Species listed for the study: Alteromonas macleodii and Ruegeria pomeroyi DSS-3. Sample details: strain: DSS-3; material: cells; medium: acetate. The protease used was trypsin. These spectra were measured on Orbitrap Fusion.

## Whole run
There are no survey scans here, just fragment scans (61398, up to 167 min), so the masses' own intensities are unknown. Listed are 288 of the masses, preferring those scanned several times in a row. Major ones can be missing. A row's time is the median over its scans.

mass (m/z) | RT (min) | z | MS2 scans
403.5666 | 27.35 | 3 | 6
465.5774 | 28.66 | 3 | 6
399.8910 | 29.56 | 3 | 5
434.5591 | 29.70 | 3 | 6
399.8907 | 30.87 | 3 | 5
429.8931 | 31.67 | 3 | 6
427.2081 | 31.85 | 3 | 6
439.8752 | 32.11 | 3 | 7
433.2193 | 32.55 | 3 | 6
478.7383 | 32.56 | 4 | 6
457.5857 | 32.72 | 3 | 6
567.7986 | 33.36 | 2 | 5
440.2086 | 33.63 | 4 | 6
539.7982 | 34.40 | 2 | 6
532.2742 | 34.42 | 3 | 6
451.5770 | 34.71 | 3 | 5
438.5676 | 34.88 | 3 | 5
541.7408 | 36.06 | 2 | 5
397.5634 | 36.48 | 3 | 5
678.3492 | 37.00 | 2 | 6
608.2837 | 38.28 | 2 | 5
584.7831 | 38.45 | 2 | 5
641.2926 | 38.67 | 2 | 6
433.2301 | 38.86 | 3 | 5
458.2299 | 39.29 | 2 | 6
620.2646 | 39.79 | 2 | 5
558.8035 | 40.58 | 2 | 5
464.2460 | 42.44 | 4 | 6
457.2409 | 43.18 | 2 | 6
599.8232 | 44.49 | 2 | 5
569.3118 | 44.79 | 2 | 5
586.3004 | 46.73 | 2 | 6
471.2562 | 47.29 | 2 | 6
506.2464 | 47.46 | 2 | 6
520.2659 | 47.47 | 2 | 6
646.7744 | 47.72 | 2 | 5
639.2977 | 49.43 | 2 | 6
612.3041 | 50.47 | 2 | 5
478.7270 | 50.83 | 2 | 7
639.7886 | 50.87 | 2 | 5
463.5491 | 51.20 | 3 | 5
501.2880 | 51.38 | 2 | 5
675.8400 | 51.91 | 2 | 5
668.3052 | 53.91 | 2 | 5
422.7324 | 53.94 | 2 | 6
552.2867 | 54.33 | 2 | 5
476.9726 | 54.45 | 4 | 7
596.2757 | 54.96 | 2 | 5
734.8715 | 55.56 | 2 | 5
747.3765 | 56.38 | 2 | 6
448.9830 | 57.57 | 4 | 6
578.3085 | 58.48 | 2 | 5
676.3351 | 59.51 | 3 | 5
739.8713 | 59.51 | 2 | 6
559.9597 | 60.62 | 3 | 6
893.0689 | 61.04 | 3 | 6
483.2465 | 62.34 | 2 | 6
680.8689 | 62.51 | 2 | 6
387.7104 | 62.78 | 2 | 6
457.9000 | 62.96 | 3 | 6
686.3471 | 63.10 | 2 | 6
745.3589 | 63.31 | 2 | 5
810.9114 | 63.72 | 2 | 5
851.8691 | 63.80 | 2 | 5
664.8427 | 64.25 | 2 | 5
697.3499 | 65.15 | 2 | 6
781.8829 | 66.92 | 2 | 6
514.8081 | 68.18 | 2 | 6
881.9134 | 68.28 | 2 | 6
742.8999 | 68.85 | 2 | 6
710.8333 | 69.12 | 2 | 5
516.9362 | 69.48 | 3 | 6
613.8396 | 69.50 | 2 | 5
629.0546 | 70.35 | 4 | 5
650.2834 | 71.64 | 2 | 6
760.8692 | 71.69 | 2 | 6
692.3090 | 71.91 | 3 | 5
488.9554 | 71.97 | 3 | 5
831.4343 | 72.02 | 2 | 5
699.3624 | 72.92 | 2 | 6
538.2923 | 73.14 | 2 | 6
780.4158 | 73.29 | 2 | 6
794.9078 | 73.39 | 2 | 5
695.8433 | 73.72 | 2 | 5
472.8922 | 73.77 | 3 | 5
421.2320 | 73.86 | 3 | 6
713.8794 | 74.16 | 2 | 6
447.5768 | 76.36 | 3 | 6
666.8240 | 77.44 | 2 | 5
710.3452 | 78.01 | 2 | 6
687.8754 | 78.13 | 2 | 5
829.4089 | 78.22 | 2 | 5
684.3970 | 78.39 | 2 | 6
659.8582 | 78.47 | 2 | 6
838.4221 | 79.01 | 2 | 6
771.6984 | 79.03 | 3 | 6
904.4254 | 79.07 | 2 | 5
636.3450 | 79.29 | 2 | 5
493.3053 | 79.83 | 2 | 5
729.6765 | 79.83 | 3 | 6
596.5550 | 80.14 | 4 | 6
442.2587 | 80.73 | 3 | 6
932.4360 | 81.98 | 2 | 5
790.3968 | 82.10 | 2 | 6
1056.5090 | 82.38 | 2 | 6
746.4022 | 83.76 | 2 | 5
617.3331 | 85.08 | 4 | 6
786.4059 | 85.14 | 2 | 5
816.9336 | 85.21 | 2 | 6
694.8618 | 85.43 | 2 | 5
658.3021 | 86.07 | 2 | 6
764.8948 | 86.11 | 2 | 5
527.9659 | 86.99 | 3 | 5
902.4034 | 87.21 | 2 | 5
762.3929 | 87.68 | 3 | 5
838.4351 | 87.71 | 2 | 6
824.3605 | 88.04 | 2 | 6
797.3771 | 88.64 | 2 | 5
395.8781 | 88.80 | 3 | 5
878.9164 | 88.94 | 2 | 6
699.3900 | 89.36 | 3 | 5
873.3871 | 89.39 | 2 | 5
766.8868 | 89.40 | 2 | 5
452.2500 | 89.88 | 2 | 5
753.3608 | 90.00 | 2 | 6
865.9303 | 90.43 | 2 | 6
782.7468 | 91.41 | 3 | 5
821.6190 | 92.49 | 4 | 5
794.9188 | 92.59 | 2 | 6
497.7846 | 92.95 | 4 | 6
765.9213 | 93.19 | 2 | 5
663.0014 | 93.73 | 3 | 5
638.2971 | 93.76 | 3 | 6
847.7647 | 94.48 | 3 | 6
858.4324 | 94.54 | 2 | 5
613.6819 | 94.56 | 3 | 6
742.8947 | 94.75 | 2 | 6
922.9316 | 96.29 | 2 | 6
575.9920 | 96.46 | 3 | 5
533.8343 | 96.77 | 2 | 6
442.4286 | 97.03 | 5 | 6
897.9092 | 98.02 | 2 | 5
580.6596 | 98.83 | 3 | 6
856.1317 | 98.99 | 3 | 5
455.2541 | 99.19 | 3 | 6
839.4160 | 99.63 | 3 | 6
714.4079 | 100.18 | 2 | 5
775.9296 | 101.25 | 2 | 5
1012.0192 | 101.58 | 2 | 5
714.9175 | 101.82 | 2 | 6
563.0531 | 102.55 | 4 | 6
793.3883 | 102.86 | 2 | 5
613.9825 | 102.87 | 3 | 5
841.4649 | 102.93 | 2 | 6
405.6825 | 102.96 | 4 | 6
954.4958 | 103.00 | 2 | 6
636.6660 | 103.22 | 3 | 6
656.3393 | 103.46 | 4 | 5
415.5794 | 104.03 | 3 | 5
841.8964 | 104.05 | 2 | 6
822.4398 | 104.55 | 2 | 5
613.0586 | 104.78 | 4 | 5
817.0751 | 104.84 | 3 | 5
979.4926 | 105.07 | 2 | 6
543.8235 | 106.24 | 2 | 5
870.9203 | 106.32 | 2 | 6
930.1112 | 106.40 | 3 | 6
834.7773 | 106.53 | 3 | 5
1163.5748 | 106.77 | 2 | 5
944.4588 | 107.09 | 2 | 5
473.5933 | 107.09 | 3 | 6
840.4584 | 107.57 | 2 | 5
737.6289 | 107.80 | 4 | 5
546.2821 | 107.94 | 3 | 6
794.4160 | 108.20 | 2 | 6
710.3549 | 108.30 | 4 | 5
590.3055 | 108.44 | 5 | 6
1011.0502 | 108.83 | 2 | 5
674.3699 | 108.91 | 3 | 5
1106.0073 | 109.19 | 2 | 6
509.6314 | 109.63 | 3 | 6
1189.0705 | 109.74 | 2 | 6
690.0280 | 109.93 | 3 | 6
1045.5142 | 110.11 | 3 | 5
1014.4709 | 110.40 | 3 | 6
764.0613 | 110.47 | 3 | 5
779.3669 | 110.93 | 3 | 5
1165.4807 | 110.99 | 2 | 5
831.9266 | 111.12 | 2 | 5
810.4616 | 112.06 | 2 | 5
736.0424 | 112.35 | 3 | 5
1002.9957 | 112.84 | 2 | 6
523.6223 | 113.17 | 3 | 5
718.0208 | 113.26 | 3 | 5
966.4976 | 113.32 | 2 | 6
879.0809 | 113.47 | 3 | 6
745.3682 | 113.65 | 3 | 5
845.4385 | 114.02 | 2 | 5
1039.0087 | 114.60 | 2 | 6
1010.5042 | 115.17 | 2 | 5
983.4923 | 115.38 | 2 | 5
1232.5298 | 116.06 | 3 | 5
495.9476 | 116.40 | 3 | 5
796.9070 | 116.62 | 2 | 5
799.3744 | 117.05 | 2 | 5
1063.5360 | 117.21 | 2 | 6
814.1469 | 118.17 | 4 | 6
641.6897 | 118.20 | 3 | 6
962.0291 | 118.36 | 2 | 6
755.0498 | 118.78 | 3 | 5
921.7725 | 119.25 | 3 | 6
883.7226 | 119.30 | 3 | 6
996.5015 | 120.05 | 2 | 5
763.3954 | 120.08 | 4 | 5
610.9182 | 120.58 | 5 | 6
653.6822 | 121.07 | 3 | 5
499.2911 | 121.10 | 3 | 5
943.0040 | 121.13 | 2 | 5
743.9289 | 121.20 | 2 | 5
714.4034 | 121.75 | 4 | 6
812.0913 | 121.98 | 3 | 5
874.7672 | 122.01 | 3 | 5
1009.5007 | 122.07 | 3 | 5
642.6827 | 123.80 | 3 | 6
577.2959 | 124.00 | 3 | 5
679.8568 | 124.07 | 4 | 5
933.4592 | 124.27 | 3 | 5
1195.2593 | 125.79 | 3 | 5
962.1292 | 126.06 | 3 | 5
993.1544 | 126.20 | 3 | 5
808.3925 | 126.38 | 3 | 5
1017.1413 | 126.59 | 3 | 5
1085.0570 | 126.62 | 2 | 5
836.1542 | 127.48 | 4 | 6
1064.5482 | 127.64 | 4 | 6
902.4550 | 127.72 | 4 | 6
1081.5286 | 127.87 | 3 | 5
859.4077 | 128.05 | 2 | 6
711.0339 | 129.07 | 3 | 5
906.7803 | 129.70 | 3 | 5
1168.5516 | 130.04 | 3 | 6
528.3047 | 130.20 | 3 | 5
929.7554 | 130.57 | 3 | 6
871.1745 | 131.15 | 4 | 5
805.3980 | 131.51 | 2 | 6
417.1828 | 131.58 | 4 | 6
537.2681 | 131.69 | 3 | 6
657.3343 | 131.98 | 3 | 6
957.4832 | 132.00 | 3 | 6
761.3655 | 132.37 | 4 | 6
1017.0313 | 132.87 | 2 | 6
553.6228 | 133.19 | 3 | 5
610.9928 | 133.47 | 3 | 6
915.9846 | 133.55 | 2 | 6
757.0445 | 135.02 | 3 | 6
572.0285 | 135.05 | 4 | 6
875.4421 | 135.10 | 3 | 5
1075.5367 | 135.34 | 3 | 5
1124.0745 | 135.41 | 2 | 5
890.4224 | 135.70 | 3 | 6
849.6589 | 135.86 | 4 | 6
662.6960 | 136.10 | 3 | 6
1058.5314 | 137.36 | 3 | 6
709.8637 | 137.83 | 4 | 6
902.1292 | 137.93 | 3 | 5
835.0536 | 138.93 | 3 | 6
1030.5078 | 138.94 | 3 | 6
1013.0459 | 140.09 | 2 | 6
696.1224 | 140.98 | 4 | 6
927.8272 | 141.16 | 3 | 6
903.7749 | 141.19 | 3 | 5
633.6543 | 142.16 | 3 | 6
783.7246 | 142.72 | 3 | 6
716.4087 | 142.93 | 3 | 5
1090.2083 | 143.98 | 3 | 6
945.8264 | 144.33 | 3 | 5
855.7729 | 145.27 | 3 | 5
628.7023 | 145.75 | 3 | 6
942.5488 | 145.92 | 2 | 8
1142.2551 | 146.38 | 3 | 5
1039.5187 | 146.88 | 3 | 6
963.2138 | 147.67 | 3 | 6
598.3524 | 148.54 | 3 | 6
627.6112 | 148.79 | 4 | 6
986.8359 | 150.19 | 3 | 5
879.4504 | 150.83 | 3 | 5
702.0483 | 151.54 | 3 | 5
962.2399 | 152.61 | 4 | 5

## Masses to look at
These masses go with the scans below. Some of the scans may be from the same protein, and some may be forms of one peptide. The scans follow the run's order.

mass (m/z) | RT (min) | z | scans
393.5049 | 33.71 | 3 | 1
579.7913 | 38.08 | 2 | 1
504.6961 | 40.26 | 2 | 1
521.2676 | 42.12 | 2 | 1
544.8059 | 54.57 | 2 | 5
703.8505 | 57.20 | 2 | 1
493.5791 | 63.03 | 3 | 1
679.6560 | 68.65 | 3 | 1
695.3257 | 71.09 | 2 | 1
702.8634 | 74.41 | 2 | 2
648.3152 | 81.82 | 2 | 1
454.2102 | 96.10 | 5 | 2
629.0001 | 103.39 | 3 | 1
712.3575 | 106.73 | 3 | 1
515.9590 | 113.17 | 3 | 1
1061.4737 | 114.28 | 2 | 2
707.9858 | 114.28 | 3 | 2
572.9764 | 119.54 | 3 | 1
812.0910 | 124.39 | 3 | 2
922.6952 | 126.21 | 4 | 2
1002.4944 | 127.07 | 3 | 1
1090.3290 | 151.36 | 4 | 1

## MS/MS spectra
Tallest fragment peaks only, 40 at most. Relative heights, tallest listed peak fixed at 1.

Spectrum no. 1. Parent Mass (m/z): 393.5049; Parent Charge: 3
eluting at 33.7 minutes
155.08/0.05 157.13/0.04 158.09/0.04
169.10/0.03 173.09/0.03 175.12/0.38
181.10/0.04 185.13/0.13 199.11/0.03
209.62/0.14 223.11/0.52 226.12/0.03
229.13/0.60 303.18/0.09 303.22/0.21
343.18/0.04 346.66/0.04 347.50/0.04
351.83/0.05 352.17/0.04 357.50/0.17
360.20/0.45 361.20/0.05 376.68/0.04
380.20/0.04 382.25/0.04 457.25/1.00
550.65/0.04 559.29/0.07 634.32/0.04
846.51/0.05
ID: no peptide assigned

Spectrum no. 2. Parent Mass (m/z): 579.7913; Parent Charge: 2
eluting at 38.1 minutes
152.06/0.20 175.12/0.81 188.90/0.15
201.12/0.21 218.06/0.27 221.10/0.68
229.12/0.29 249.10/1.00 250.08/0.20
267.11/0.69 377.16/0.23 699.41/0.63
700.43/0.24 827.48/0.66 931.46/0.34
ID: EHIASAMLMR
ID confidence: uncertain
Lower-ranked matches: none
Protein: Ribosomal RNA large subunit methyltransferase K/L (rlmL, A0AB36FUT4, Alteromonas macleodii), if the peptide is right
What each peak is: 249.10 b2-18, 175.12 y1, 267.11 b2

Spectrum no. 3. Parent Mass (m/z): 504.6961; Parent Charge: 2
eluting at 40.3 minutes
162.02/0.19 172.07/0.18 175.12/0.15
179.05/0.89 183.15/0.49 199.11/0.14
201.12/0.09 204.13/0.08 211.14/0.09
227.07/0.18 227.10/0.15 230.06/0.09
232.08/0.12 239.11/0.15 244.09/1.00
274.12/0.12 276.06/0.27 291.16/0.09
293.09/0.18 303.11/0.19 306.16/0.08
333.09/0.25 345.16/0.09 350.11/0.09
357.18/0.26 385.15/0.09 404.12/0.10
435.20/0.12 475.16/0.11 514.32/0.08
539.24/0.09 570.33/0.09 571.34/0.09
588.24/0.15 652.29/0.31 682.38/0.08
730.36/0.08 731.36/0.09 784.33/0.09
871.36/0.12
ID: DQLC[Carbamidomethyl]AAGNC[Carbamidomethyl]
ID confidence: secure
Lower-ranked matches: none
Protein: GatB/YqeY domain protein (SPO1378, Q5LTN5)
What each peak is: 244.09 b2, 179.05 y1, 276.06 y2-17, 357.18 b3, 333.09 y3-17, 303.11 C[Carbamidomethyl]AA internal, 227.07 b2-17, 293.09 y2, 172.07 GN internal, 588.24 b5, 274.12 LC[Carbamidomethyl] internal, 232.08 C[Carbamidomethyl]A internal, 475.16 y5-17, 404.12 y4-17, 350.11 y3, 345.16 LC[Carbamidomethyl]A internal

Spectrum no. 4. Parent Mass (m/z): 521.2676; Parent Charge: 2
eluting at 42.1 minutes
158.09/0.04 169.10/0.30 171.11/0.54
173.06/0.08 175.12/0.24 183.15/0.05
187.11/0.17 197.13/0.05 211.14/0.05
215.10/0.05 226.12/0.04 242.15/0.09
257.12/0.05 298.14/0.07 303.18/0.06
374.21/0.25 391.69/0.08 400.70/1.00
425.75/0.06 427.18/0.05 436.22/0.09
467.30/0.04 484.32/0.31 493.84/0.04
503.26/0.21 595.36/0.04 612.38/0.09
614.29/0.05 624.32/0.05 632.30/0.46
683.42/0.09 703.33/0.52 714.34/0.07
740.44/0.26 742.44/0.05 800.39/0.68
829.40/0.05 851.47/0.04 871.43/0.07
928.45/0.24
ID: LGAPAEEAGAR
ID confidence: secure
Lower-ranked matches: none
Protein: Holliday junction branch migration complex subunit RuvB (ruvB, Q5LNT8)
What each peak is: 400.70 y8^2, 800.39 y8, 171.11 b2, 703.33 y7, 632.30 y6, 169.10 AP internal, 374.21 y4, 928.45 y10, 175.12 y1, 503.26 y5, 436.22 y9^2, 242.15 b3, 391.69 y8-18^2, 298.14 PAE internal, 871.43 y9, 303.18 y3, 614.29 y6-18, 427.18 PAEE internal, 226.12 GAP internal, 158.09 y1-17

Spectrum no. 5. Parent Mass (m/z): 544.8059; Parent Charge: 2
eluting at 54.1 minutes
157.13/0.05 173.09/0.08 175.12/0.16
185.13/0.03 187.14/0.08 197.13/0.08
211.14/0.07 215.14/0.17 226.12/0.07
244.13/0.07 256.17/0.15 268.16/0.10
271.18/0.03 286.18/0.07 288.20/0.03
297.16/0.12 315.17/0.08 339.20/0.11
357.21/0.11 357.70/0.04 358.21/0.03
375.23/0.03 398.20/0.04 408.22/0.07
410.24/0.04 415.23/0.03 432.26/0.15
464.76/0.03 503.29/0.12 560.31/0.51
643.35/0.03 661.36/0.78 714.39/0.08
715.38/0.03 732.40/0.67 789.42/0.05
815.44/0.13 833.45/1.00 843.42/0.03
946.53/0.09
ID: AAITATGAGSIR
ID confidence: secure
Lower-ranked matches: none
Protein: GatB/YqeY domain protein (SPO1378, Q5LTN5)
What each peak is: 833.45 y9, 661.36 y7, 732.40 y8, 560.31 y6, 215.14 IT internal, 175.12 y1, 432.26 y4, 256.17 b3, 815.44 y9-18, 503.29 y5, 357.21 b4, 339.20 b4-18, 268.16 AIT-18 internal, 946.53 y10, 197.13 IT-18 internal, 173.09 TA internal, 187.14 IT-28 internal, 408.22 y9-18^2, 286.18 AIT internal, 157.13 AI-28 internal, 410.24 b5-18, 357.70 y8-18^2, 358.21 y3-17, 375.23 y3, 643.35 y7-18, 464.76 y10-18^2, 415.23 y4-17, 271.18 y2-17, 288.20 y2, 185.13 AI internal

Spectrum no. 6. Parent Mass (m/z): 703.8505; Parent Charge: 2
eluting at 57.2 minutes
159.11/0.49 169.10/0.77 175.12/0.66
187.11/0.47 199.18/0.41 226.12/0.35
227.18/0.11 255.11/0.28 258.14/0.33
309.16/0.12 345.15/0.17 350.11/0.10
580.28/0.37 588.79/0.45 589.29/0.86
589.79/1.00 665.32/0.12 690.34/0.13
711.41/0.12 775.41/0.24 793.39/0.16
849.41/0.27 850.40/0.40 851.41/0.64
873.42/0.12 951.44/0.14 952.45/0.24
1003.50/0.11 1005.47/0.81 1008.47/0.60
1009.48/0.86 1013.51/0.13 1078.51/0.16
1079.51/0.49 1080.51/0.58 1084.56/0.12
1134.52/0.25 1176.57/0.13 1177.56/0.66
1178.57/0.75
ID: no confident match

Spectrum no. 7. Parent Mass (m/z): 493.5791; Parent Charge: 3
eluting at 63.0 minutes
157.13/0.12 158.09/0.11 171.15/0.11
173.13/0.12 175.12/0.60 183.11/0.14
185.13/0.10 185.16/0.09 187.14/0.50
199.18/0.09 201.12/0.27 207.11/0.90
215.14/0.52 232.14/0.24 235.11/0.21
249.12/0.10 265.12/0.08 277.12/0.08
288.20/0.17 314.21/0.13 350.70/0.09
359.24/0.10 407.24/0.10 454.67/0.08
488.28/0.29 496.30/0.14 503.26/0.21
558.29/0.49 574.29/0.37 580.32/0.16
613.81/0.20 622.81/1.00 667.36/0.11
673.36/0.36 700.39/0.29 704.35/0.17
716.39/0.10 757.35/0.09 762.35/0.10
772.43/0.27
ID: AYEEGGRLDLAER
ID confidence: secure
Lower-ranked matches: none
Protein: GatB/YqeY domain protein (SPO1378, Q5LTN5)
What each peak is: 622.81 y11^2, 207.11 a2, 175.12 y1, 558.29 y10^2, 488.28 y4, 235.11 b2, 613.81 y11-18^2, 704.35 y12^2, 157.13 LA-28 internal, 158.09 y1-17, 185.13 LA internal, 716.39 y6
Likely also present: TLVVAGVDGR [z=2] - 215.14 b2, 232.14 y2, 314.21 b3, 503.26 y5, 574.29 y6, 673.36 y7, 772.43 y8

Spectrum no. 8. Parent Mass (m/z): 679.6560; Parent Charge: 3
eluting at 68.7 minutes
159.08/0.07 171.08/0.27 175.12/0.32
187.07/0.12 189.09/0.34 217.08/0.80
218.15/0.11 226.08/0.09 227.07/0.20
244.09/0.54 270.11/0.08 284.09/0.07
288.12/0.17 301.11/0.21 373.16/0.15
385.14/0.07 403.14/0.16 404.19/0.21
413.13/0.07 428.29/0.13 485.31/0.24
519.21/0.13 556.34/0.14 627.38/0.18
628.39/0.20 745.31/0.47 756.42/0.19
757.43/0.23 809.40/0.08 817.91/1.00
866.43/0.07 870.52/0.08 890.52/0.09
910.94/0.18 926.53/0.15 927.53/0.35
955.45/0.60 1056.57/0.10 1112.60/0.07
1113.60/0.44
ID: TDADPTLRPDPLPEDNDR
ID confidence: probable
Lower-ranked matches: none
Protein: Holliday junction branch migration complex subunit RuvB (ruvB, Q5LNT8)
What each peak is: 817.91 y14^2, 217.08 b2, 955.45 y8, 745.31 y6, 189.09 a2, 175.12 y1, 404.19 y3, 910.94 y16^2, 288.12 b3, 403.14 b4, 373.16 y6^2, 519.21 y4, 187.07 DA internal, 809.40 y14-17^2, 270.11 b3-18, 159.08 DA-28 internal, 385.14 b4-18
Likely also present: DQGEGLEAAGPLAK [z=2] - 218.15 y2, 244.09 b2, 301.11 b3, 428.29 y4, 485.31 y5, 556.34 y6, 627.38 y7, 756.42 y8, 926.53 y10, 1112.60 y12

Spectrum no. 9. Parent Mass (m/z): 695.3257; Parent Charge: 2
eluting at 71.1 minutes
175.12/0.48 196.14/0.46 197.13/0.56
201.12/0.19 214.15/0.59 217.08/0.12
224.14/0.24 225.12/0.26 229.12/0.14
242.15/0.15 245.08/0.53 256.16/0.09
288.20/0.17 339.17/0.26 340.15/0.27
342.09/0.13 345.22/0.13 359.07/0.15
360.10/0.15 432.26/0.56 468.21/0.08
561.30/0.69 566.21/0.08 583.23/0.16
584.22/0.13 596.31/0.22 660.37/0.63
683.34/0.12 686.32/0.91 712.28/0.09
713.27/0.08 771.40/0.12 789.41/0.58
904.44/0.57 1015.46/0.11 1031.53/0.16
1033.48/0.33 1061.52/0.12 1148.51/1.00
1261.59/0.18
ID: QLDEDEVESAVR
ID confidence: secure
Lower-ranked matches: none
Protein: GatB/YqeY domain protein (SPO1378, Q5LTN5)
What each peak is: 1148.51 y10, 686.32 precursor-18^2, 561.30 y5, 660.37 y6, 214.15 a2, 789.41 y7, 904.44 y8, 432.26 y4, 245.08 DE internal, 175.12 y1, 1033.48 y9, 340.15 b3-17, 339.17 b3-18, 225.12 b2-17, 224.14 b2-18, 201.12 LD-28 internal, 1261.59 y11, 583.23 b5-18, 360.10 DED internal, 242.15 b2, 229.12 LD internal, 584.22 b5-17, 342.09 DED-18 internal, 345.22 y3, 771.40 y7-18, 217.08 ES internal, 1015.46 y9-18, 712.28 b6-18, 468.21 b4-18, 713.27 b6-17

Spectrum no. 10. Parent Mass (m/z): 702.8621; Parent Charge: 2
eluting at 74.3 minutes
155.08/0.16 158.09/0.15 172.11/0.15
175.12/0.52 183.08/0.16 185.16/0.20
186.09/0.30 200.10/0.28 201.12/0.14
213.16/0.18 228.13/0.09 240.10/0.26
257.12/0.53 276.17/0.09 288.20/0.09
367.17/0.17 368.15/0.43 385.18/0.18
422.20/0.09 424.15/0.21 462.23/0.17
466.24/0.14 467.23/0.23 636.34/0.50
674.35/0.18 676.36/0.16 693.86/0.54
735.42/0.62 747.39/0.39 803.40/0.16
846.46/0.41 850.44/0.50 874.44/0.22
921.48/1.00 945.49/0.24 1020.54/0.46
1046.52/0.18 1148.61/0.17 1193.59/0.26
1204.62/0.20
ID: QGAQVADVGGYAIR
ID confidence: secure
Lower-ranked matches: none
Protein: Creatinase (SPO3327, Q5LN85)
What each peak is: 921.48 y9, 735.42 y7, 693.86 precursor-18^2, 257.12 b3, 175.12 y1, 850.44 y8, 636.34 y6, 1020.54 y10, 368.15 b4-17, 186.09 b2, 200.10 AQ internal, 240.10 b3-17, 467.23 b5-17, 385.18 b4, 1148.61 y11, 367.17 b4-18, 172.11 AQ-28 internal, 158.09 a2, 466.24 b5-18, 228.13 QV internal, 288.20 y2

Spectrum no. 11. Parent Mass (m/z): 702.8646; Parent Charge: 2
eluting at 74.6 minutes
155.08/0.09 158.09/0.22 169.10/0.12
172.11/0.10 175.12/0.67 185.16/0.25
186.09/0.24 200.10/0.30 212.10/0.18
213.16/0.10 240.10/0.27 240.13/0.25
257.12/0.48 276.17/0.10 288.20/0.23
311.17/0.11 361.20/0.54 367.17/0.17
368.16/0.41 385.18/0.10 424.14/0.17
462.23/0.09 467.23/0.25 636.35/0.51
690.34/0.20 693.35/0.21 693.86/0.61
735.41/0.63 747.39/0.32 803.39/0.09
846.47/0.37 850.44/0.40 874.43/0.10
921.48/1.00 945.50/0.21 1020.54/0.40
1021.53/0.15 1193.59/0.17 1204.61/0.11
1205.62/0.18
Same precursor as scan 10 and at about the same time. Shared peaks include that scan's b4, y1, y2, y6, y7, y8, y9 and y10.
ID: QGAQVADVGGYAIR
ID confidence: secure
Lower-ranked matches: none
Protein: Creatinase (SPO3327, Q5LN85)
What each peak is: 921.48 y9, 175.12 y1, 735.41 y7, 693.86 precursor-18^2, 636.35 y6, 257.12 b3, 368.16 b4-17, 1020.54 y10, 850.44 y8, 200.10 AQ internal, 240.10 b3-17, 467.23 b5-17, 186.09 b2, 288.20 y2, 158.09 a2, 367.17 b4-18, 385.18 b4, 172.11 AQ-28 internal

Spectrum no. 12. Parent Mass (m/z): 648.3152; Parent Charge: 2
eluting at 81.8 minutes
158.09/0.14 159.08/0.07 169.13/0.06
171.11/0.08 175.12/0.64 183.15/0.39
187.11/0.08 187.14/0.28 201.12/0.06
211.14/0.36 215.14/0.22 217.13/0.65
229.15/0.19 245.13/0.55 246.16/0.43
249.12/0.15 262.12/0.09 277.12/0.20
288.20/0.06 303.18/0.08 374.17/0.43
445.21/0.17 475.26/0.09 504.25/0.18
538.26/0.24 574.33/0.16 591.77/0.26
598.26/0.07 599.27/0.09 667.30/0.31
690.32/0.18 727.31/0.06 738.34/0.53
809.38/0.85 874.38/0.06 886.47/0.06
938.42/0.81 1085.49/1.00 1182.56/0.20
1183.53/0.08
ID: LPFEAAEYEAR
ID confidence: secure
Lower-ranked matches: none
Protein: Creatinase (SPO3327, Q5LN85)
What each peak is: 1085.49 y9, 809.38 y7, 938.42 y8, 217.13 PF-28 internal, 175.12 y1, 245.13 PF internal, 738.34 y6, 246.16 y2, 374.17 PFE internal, 183.15 a2, 211.14 b2, 667.30 y5, 591.77 y10^2, 538.26 y4, 277.12 FE internal, 445.21 PFEA internal, 249.12 FE-28 internal, 158.09 y1-17

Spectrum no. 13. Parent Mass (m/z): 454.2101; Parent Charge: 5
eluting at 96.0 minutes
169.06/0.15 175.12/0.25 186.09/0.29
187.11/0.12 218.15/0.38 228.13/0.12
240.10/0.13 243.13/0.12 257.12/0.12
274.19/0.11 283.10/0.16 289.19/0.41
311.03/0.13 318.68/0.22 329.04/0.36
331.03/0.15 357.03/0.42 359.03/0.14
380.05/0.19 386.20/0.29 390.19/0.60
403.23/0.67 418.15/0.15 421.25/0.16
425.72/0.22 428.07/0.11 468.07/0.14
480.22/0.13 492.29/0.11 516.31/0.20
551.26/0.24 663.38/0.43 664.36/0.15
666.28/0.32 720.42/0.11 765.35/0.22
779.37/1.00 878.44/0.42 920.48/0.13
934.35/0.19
ID: not identified

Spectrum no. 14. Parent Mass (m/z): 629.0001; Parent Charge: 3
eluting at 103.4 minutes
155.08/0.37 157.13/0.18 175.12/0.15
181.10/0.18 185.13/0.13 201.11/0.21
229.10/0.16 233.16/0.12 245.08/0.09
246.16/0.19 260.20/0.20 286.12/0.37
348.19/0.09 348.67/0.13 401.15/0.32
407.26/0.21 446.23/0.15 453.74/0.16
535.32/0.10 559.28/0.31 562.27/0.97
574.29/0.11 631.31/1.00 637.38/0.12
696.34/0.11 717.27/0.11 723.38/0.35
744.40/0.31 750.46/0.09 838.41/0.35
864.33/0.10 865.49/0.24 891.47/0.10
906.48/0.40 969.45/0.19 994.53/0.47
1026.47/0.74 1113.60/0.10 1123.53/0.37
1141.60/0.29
ID: ALRPQALDEFIGQAEAR
ID confidence: secure
Lower-ranked matches: none
Protein: Holliday junction branch migration complex subunit RuvB (ruvB, Q5LNT8)
What each peak is: 631.31 y6, 994.53 b9, 744.40 y7, 1141.60 b10, 865.49 b8, 246.16 y2, 157.13 a2, 175.12 y1, 446.23 y4, 185.13 b2, 637.38 b6, 574.29 y5, 1113.60 a10, 891.47 y8, 750.46 b7
Likely also present: MPGMDGMQFLK [z=2] - 229.10 b2, 260.20 y2, 286.12 b3, 407.26 y3, 535.32 y4, 723.38 y6, 838.41 y7, 969.45 y8, 1026.47 y9, 1123.53 y10

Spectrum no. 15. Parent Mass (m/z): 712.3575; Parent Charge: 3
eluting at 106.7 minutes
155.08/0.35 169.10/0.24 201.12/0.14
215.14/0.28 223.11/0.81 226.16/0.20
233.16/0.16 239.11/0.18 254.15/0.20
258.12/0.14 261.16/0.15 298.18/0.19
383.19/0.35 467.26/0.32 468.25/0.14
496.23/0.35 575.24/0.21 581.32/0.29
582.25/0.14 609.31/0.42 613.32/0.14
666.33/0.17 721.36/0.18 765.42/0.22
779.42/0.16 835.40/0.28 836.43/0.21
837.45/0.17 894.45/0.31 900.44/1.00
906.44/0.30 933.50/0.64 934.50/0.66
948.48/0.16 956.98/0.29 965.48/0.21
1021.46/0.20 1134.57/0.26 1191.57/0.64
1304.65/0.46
ID: AWTHLGLDAPRPPGQSDLFG
ID confidence: probable
Lower-ranked matches: none
Protein: Holliday junction branch migration complex subunit RuvB (ruvB, Q5LNT8)
What each peak is: 900.44 b17^2, 223.11 y2, 609.31 b5, 496.23 b4, 894.45 b8, 956.98 b18^2, 581.32 a5, 965.48 b9, 666.33 b6, 779.42 b7, 258.12 b2, 582.25 PPGQSD internal

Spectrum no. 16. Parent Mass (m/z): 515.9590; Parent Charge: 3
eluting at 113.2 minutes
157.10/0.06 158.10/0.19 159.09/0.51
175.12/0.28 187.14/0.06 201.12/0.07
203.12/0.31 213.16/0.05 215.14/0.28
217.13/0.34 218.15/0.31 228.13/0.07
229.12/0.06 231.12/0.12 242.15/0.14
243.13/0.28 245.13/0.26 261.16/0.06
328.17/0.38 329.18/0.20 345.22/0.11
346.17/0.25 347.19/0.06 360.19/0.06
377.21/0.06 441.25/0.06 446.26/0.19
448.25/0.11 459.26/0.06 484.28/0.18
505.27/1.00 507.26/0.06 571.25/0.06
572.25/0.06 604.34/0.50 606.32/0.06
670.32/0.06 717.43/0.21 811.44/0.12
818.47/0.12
ID: IELQPFTLVGATTR
ID confidence: secure
Lower-ranked matches: none
Protein: Holliday junction branch migration complex subunit RuvB (ruvB, Q5LNT8)
What each peak is: 505.27 y5, 604.34 y6, 328.17 PFT-18 internal, 217.13 PF-28 internal, 175.12 y1, 243.13 b2, 215.14 a2, 245.13 PF internal, 346.17 PFT internal, 717.43 y7, 329.18 VGAT internal, 484.28 b4, 242.15 LQ internal, 811.44 b7-18, 818.47 y8, 448.25 y4, 228.13 VGA internal, 377.21 y3, 157.10 VG internal, 459.26 PFTL internal, 360.19 y3-17, 213.16 LV internal

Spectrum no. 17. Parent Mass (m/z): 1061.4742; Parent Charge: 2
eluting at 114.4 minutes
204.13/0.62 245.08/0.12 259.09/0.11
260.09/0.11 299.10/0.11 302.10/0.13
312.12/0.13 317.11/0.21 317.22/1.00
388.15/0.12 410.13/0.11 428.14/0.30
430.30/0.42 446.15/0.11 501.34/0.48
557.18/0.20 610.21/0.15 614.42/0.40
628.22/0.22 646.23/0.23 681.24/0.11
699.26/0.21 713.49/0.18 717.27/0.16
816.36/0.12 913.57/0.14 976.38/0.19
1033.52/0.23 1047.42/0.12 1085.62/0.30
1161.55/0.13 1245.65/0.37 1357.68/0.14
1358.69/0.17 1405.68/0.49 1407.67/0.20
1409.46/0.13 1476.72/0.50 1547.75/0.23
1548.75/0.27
ID: GSGDEEAAC[Carbamidomethyl]C[Carbamidomethyl]GDAEVLAILGK
ID confidence: secure
Lower-ranked matches: none
Protein: GatB/YqeY domain protein (SPO1378, Q5LTN5)
What each peak is: 317.22 y3, 204.13 y2, 1476.72 y14, 1405.68 y13, 501.34 y5, 430.30 y4, 614.42 y6, 1245.65 y12, 1085.62 y11, 428.14 b5-18, 1548.75 y15 isotope, 1547.75 y15, 646.23 b7, 628.22 b7-18, 317.11 b4, 699.26 b8-18, 557.18 b6-18, 713.49 y7, 717.27 b8, 913.57 y9, 302.10 GDE internal, 1409.46 b14, 245.08 DE internal, 446.15 b5, 259.09 EE internal, 299.10 b4-18, 260.09 SGD internal

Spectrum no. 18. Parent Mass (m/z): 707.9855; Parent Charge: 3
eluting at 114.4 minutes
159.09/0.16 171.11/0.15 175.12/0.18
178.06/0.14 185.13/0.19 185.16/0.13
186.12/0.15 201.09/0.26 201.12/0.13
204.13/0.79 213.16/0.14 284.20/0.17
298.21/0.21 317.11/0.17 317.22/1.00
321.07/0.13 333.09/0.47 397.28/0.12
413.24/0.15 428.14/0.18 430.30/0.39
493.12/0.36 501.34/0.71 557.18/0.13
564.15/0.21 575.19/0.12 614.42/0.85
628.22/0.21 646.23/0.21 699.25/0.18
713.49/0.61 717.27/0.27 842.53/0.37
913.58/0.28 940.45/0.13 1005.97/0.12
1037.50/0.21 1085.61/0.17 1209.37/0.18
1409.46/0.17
Same neutral mass as scan 17, in a different charge state and at about the same time. The peaks in common include that scan's y2, y3, y4, y5, y6, y7, y9 and y11.
ID: GSGDEEAAC[Carbamidomethyl]C[Carbamidomethyl]GDAEVLAILGK
ID confidence: secure
Lower-ranked matches: none
Protein: GatB/YqeY domain protein (SPO1378, Q5LTN5)
What each peak is: 317.22 y3, 614.42 y6, 204.13 y2, 501.34 y5, 713.49 y7, 333.09 C[Carbamidomethyl]GD internal, 430.30 y4, 842.53 y8, 493.12 C[Carbamidomethyl]C[Carbamidomethyl]GD internal, 913.58 y9, 717.27 b8, 201.09 EA internal, 628.22 b7-18, 646.23 b7, 298.21 LAI internal, 185.13 LA internal, 428.14 b5-18, 1209.37 b12, 699.25 b8-18, 317.11 b4, 284.20 VLA internal, 1085.61 y11, 1409.46 b14, 186.12 y2-18, 413.24 AEVL internal, 171.11 LG internal, 213.16 VL internal, 185.16 VL-28 internal, 321.07 C[Carbamidomethyl]C[Carbamidomethyl] internal, 557.18 b6-18, 397.28 VLAI internal, 575.19 b6

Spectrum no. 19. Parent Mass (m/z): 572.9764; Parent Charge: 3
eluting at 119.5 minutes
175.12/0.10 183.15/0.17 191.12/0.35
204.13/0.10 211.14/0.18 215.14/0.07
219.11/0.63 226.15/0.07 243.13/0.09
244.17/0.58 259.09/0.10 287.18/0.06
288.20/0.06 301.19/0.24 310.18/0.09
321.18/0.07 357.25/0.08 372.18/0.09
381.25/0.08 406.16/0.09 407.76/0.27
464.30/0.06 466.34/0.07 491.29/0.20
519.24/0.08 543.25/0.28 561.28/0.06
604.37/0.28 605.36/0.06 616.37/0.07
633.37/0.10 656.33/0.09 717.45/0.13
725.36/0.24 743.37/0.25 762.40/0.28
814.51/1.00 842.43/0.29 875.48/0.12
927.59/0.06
ID: ERQEISVIEEFLPK
ID confidence: secure
Lower-ranked matches: none
Protein: GatB/YqeY domain protein (SPO1378, Q5LTN5)
What each peak is: 244.17 y2, 842.43 b7, 543.25 b4, 762.40 y6, 743.37 b6, 725.36 b6-18, 875.48 y7, 656.33 b5, 406.16 EEF internal, 519.24 IEEF internal, 357.25 y3, 226.15 y2-18

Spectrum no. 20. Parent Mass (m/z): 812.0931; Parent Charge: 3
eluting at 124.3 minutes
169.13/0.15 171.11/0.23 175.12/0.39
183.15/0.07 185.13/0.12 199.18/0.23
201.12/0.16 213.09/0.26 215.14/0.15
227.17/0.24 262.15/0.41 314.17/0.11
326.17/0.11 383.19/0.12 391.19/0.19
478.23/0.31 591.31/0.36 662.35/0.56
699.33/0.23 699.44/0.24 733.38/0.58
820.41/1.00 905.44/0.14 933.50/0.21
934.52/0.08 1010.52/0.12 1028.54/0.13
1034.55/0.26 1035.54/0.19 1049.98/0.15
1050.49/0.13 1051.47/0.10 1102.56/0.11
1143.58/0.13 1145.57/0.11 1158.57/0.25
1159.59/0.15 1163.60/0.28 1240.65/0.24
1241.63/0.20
ID: LIAENYSGGPVGIETLSAALSESR
ID confidence: probable
Lower-ranked matches: none
Protein: Holliday junction branch migration complex subunit RuvB (ruvB, Q5LNT8)
What each peak is: 820.41 y8, 733.38 y7, 662.35 y6, 262.15 y2, 175.12 y1, 591.31 y5, 478.23 y4, 1163.60 y11, 1034.55 y10, 1158.57 b12, 227.17 b2, 171.11 GI internal, 199.18 a2, 933.50 y9, 391.19 y3, 201.12 LS internal, 215.14 TL internal, 905.44 b9, 185.13 IA internal, 314.17 IAE internal, 1145.57 y11-18

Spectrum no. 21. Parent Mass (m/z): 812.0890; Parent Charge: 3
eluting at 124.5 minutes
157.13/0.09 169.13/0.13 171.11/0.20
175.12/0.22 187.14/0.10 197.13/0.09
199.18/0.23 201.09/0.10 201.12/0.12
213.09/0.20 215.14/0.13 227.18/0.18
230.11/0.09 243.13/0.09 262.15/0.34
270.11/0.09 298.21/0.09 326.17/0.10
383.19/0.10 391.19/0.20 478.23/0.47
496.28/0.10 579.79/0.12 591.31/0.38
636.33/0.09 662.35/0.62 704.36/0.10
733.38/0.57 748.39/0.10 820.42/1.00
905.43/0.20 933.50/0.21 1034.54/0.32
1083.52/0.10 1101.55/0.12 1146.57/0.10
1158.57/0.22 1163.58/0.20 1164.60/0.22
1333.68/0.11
Same precursor as scan 20 and at about the same time. The peaks in common include scan 20's y4, y5, y6, y7, y8, y9, y10 and y11.
ID: LIAENYSGGPVGIETLSAALSESR
ID confidence: secure
Lower-ranked matches: none
Protein: Holliday junction branch migration complex subunit RuvB (ruvB, Q5LNT8)
What each peak is: 820.42 y8, 662.35 y6, 733.38 y7, 478.23 y4, 591.31 y5, 262.15 y2, 1034.54 y10, 199.18 a2, 175.12 y1, 1158.57 b12, 933.50 y9, 905.43 b9, 1163.58 y11, 171.11 GI internal, 391.19 y3, 227.18 b2, 215.14 TL internal, 169.13 PV-28 internal, 201.12 LS internal, 1101.55 b11, 1333.68 y13, 187.14 TL-28 internal, 1146.57 y11-17, 201.09 AE internal, 496.28 PVGIE internal, 704.36 b6, 298.21 b3, 243.13 IE internal, 197.13 PV internal, 230.11 SAA internal

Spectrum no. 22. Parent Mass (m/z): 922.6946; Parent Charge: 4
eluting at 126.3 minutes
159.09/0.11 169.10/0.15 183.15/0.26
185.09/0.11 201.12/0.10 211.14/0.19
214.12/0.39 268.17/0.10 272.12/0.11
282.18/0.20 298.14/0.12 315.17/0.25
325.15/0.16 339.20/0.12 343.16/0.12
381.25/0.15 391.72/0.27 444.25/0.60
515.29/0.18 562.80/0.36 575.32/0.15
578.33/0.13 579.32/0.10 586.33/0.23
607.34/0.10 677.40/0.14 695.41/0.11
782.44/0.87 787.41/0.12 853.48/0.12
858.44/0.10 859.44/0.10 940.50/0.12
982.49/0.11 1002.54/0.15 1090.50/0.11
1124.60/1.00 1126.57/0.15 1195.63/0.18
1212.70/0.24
ID: unidentified

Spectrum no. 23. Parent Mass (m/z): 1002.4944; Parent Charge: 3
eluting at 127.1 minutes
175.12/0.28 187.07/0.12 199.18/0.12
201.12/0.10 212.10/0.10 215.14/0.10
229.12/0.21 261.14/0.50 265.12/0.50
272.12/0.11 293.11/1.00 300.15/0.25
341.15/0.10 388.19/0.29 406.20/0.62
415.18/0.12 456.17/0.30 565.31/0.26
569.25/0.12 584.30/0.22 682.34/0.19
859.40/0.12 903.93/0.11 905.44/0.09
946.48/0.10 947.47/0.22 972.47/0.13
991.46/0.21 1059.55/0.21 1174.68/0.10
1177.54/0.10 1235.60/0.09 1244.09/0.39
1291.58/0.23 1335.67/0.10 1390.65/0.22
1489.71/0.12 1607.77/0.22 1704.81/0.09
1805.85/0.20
ID: EYLIPNEDLITSQVVNWSHSDQYVR
ID confidence: secure
Lower-ranked matches: none
Protein: Mechanosensitive ion channel family protein (SPO0218, Q5LX04)
What each peak is: 293.11 b2, 406.20 b3, 265.12 a2, 1244.09 y21^2, 456.17 PNED internal, 388.19 b3-18, 175.12 y1, 565.31 y4, 1291.58 y10, 1390.65 y11, 229.12 DL internal, 991.46 y8, 1805.85 y15, 682.34 PNEDLI internal, 1489.71 y12, 341.15 PNE internal, 201.12 DL-28 internal, 212.10 PN internal, 1177.54 y9, 215.14 IT internal, 1235.60 y21-17^2, 1704.81 y14

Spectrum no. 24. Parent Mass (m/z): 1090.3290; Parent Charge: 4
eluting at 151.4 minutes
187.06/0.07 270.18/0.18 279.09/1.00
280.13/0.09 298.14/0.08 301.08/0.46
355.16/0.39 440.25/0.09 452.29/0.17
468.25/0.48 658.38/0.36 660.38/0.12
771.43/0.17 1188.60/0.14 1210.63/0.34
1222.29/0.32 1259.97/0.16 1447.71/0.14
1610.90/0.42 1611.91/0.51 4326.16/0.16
ID: unknown

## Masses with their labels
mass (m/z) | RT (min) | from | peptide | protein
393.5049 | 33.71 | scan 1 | unlabelled | -
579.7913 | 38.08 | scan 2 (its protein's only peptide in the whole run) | EHIASAMLMR (uncertain) | rlmL, if the peptide is right (rests on one peptide)
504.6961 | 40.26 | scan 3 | DQLC[Carbamidomethyl]AAGNC[Carbamidomethyl] | GatB/YqeY domain protein (Q5LTN5)
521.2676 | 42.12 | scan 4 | LGAPAEEAGAR | ruvB
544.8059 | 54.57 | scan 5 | AAITATGAGSIR | GatB/YqeY domain protein (Q5LTN5)
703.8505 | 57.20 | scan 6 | unlabelled | -
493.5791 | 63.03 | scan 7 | AYEEGGRLDLAER | GatB/YqeY domain protein (Q5LTN5)
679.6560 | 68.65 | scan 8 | TDADPTLRPDPLPEDNDR | ruvB
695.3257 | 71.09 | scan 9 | QLDEDEVESAVR | GatB/YqeY domain protein (Q5LTN5)
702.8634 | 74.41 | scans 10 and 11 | QGAQVADVGGYAIR | Creatinase (Q5LN85)
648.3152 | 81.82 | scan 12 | LPFEAAEYEAR | Creatinase (Q5LN85)
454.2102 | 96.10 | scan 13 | unlabelled | -
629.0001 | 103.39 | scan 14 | ALRPQALDEFIGQAEAR | ruvB
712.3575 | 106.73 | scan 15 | AWTHLGLDAPRPPGQSDLFG | ruvB
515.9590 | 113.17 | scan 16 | IELQPFTLVGATTR | ruvB
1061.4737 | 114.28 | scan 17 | GSGDEEAAC[Carbamidomethyl]C[Carbamidomethyl]GDAEVLAILGK | GatB/YqeY domain protein (Q5LTN5)
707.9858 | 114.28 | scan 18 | GSGDEEAAC[Carbamidomethyl]C[Carbamidomethyl]GDAEVLAILGK | GatB/YqeY domain protein (Q5LTN5)
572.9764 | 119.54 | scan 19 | ERQEISVIEEFLPK | GatB/YqeY domain protein (Q5LTN5)
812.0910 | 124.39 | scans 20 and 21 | LIAENYSGGPVGIETLSAALSESR | ruvB
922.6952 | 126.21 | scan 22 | unlabelled | -
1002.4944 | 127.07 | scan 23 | EYLIPNEDLITSQVVNWSHSDQYVR | Mechanosensitive ion channel family protein (Q5LX04)
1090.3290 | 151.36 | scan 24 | unlabelled | -

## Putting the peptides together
- Scans 3, 5, 7, 9, 17, 18 and 19: 6 peptides of GatB/YqeY domain protein (SPO1378, Q5LTN5). These scans cover residues 42-62, 73-123 and 151-159 of its 159 residues.
- Scans 4, 8, 14, 15, 16, 20 and 21: 6 peptides of Holliday junction branch migration complex subunit RuvB (ruvB, Q5LNT8). These scans cover residues 2-36, 148-161, 198-208, 269-292 and 322-341 of its 341 residues.
- Scans 10, 11 and 12: 2 peptides of Creatinase (SPO3327, Q5LN85). These scans cover residues 21-31 and 172-185 of its 405 residues.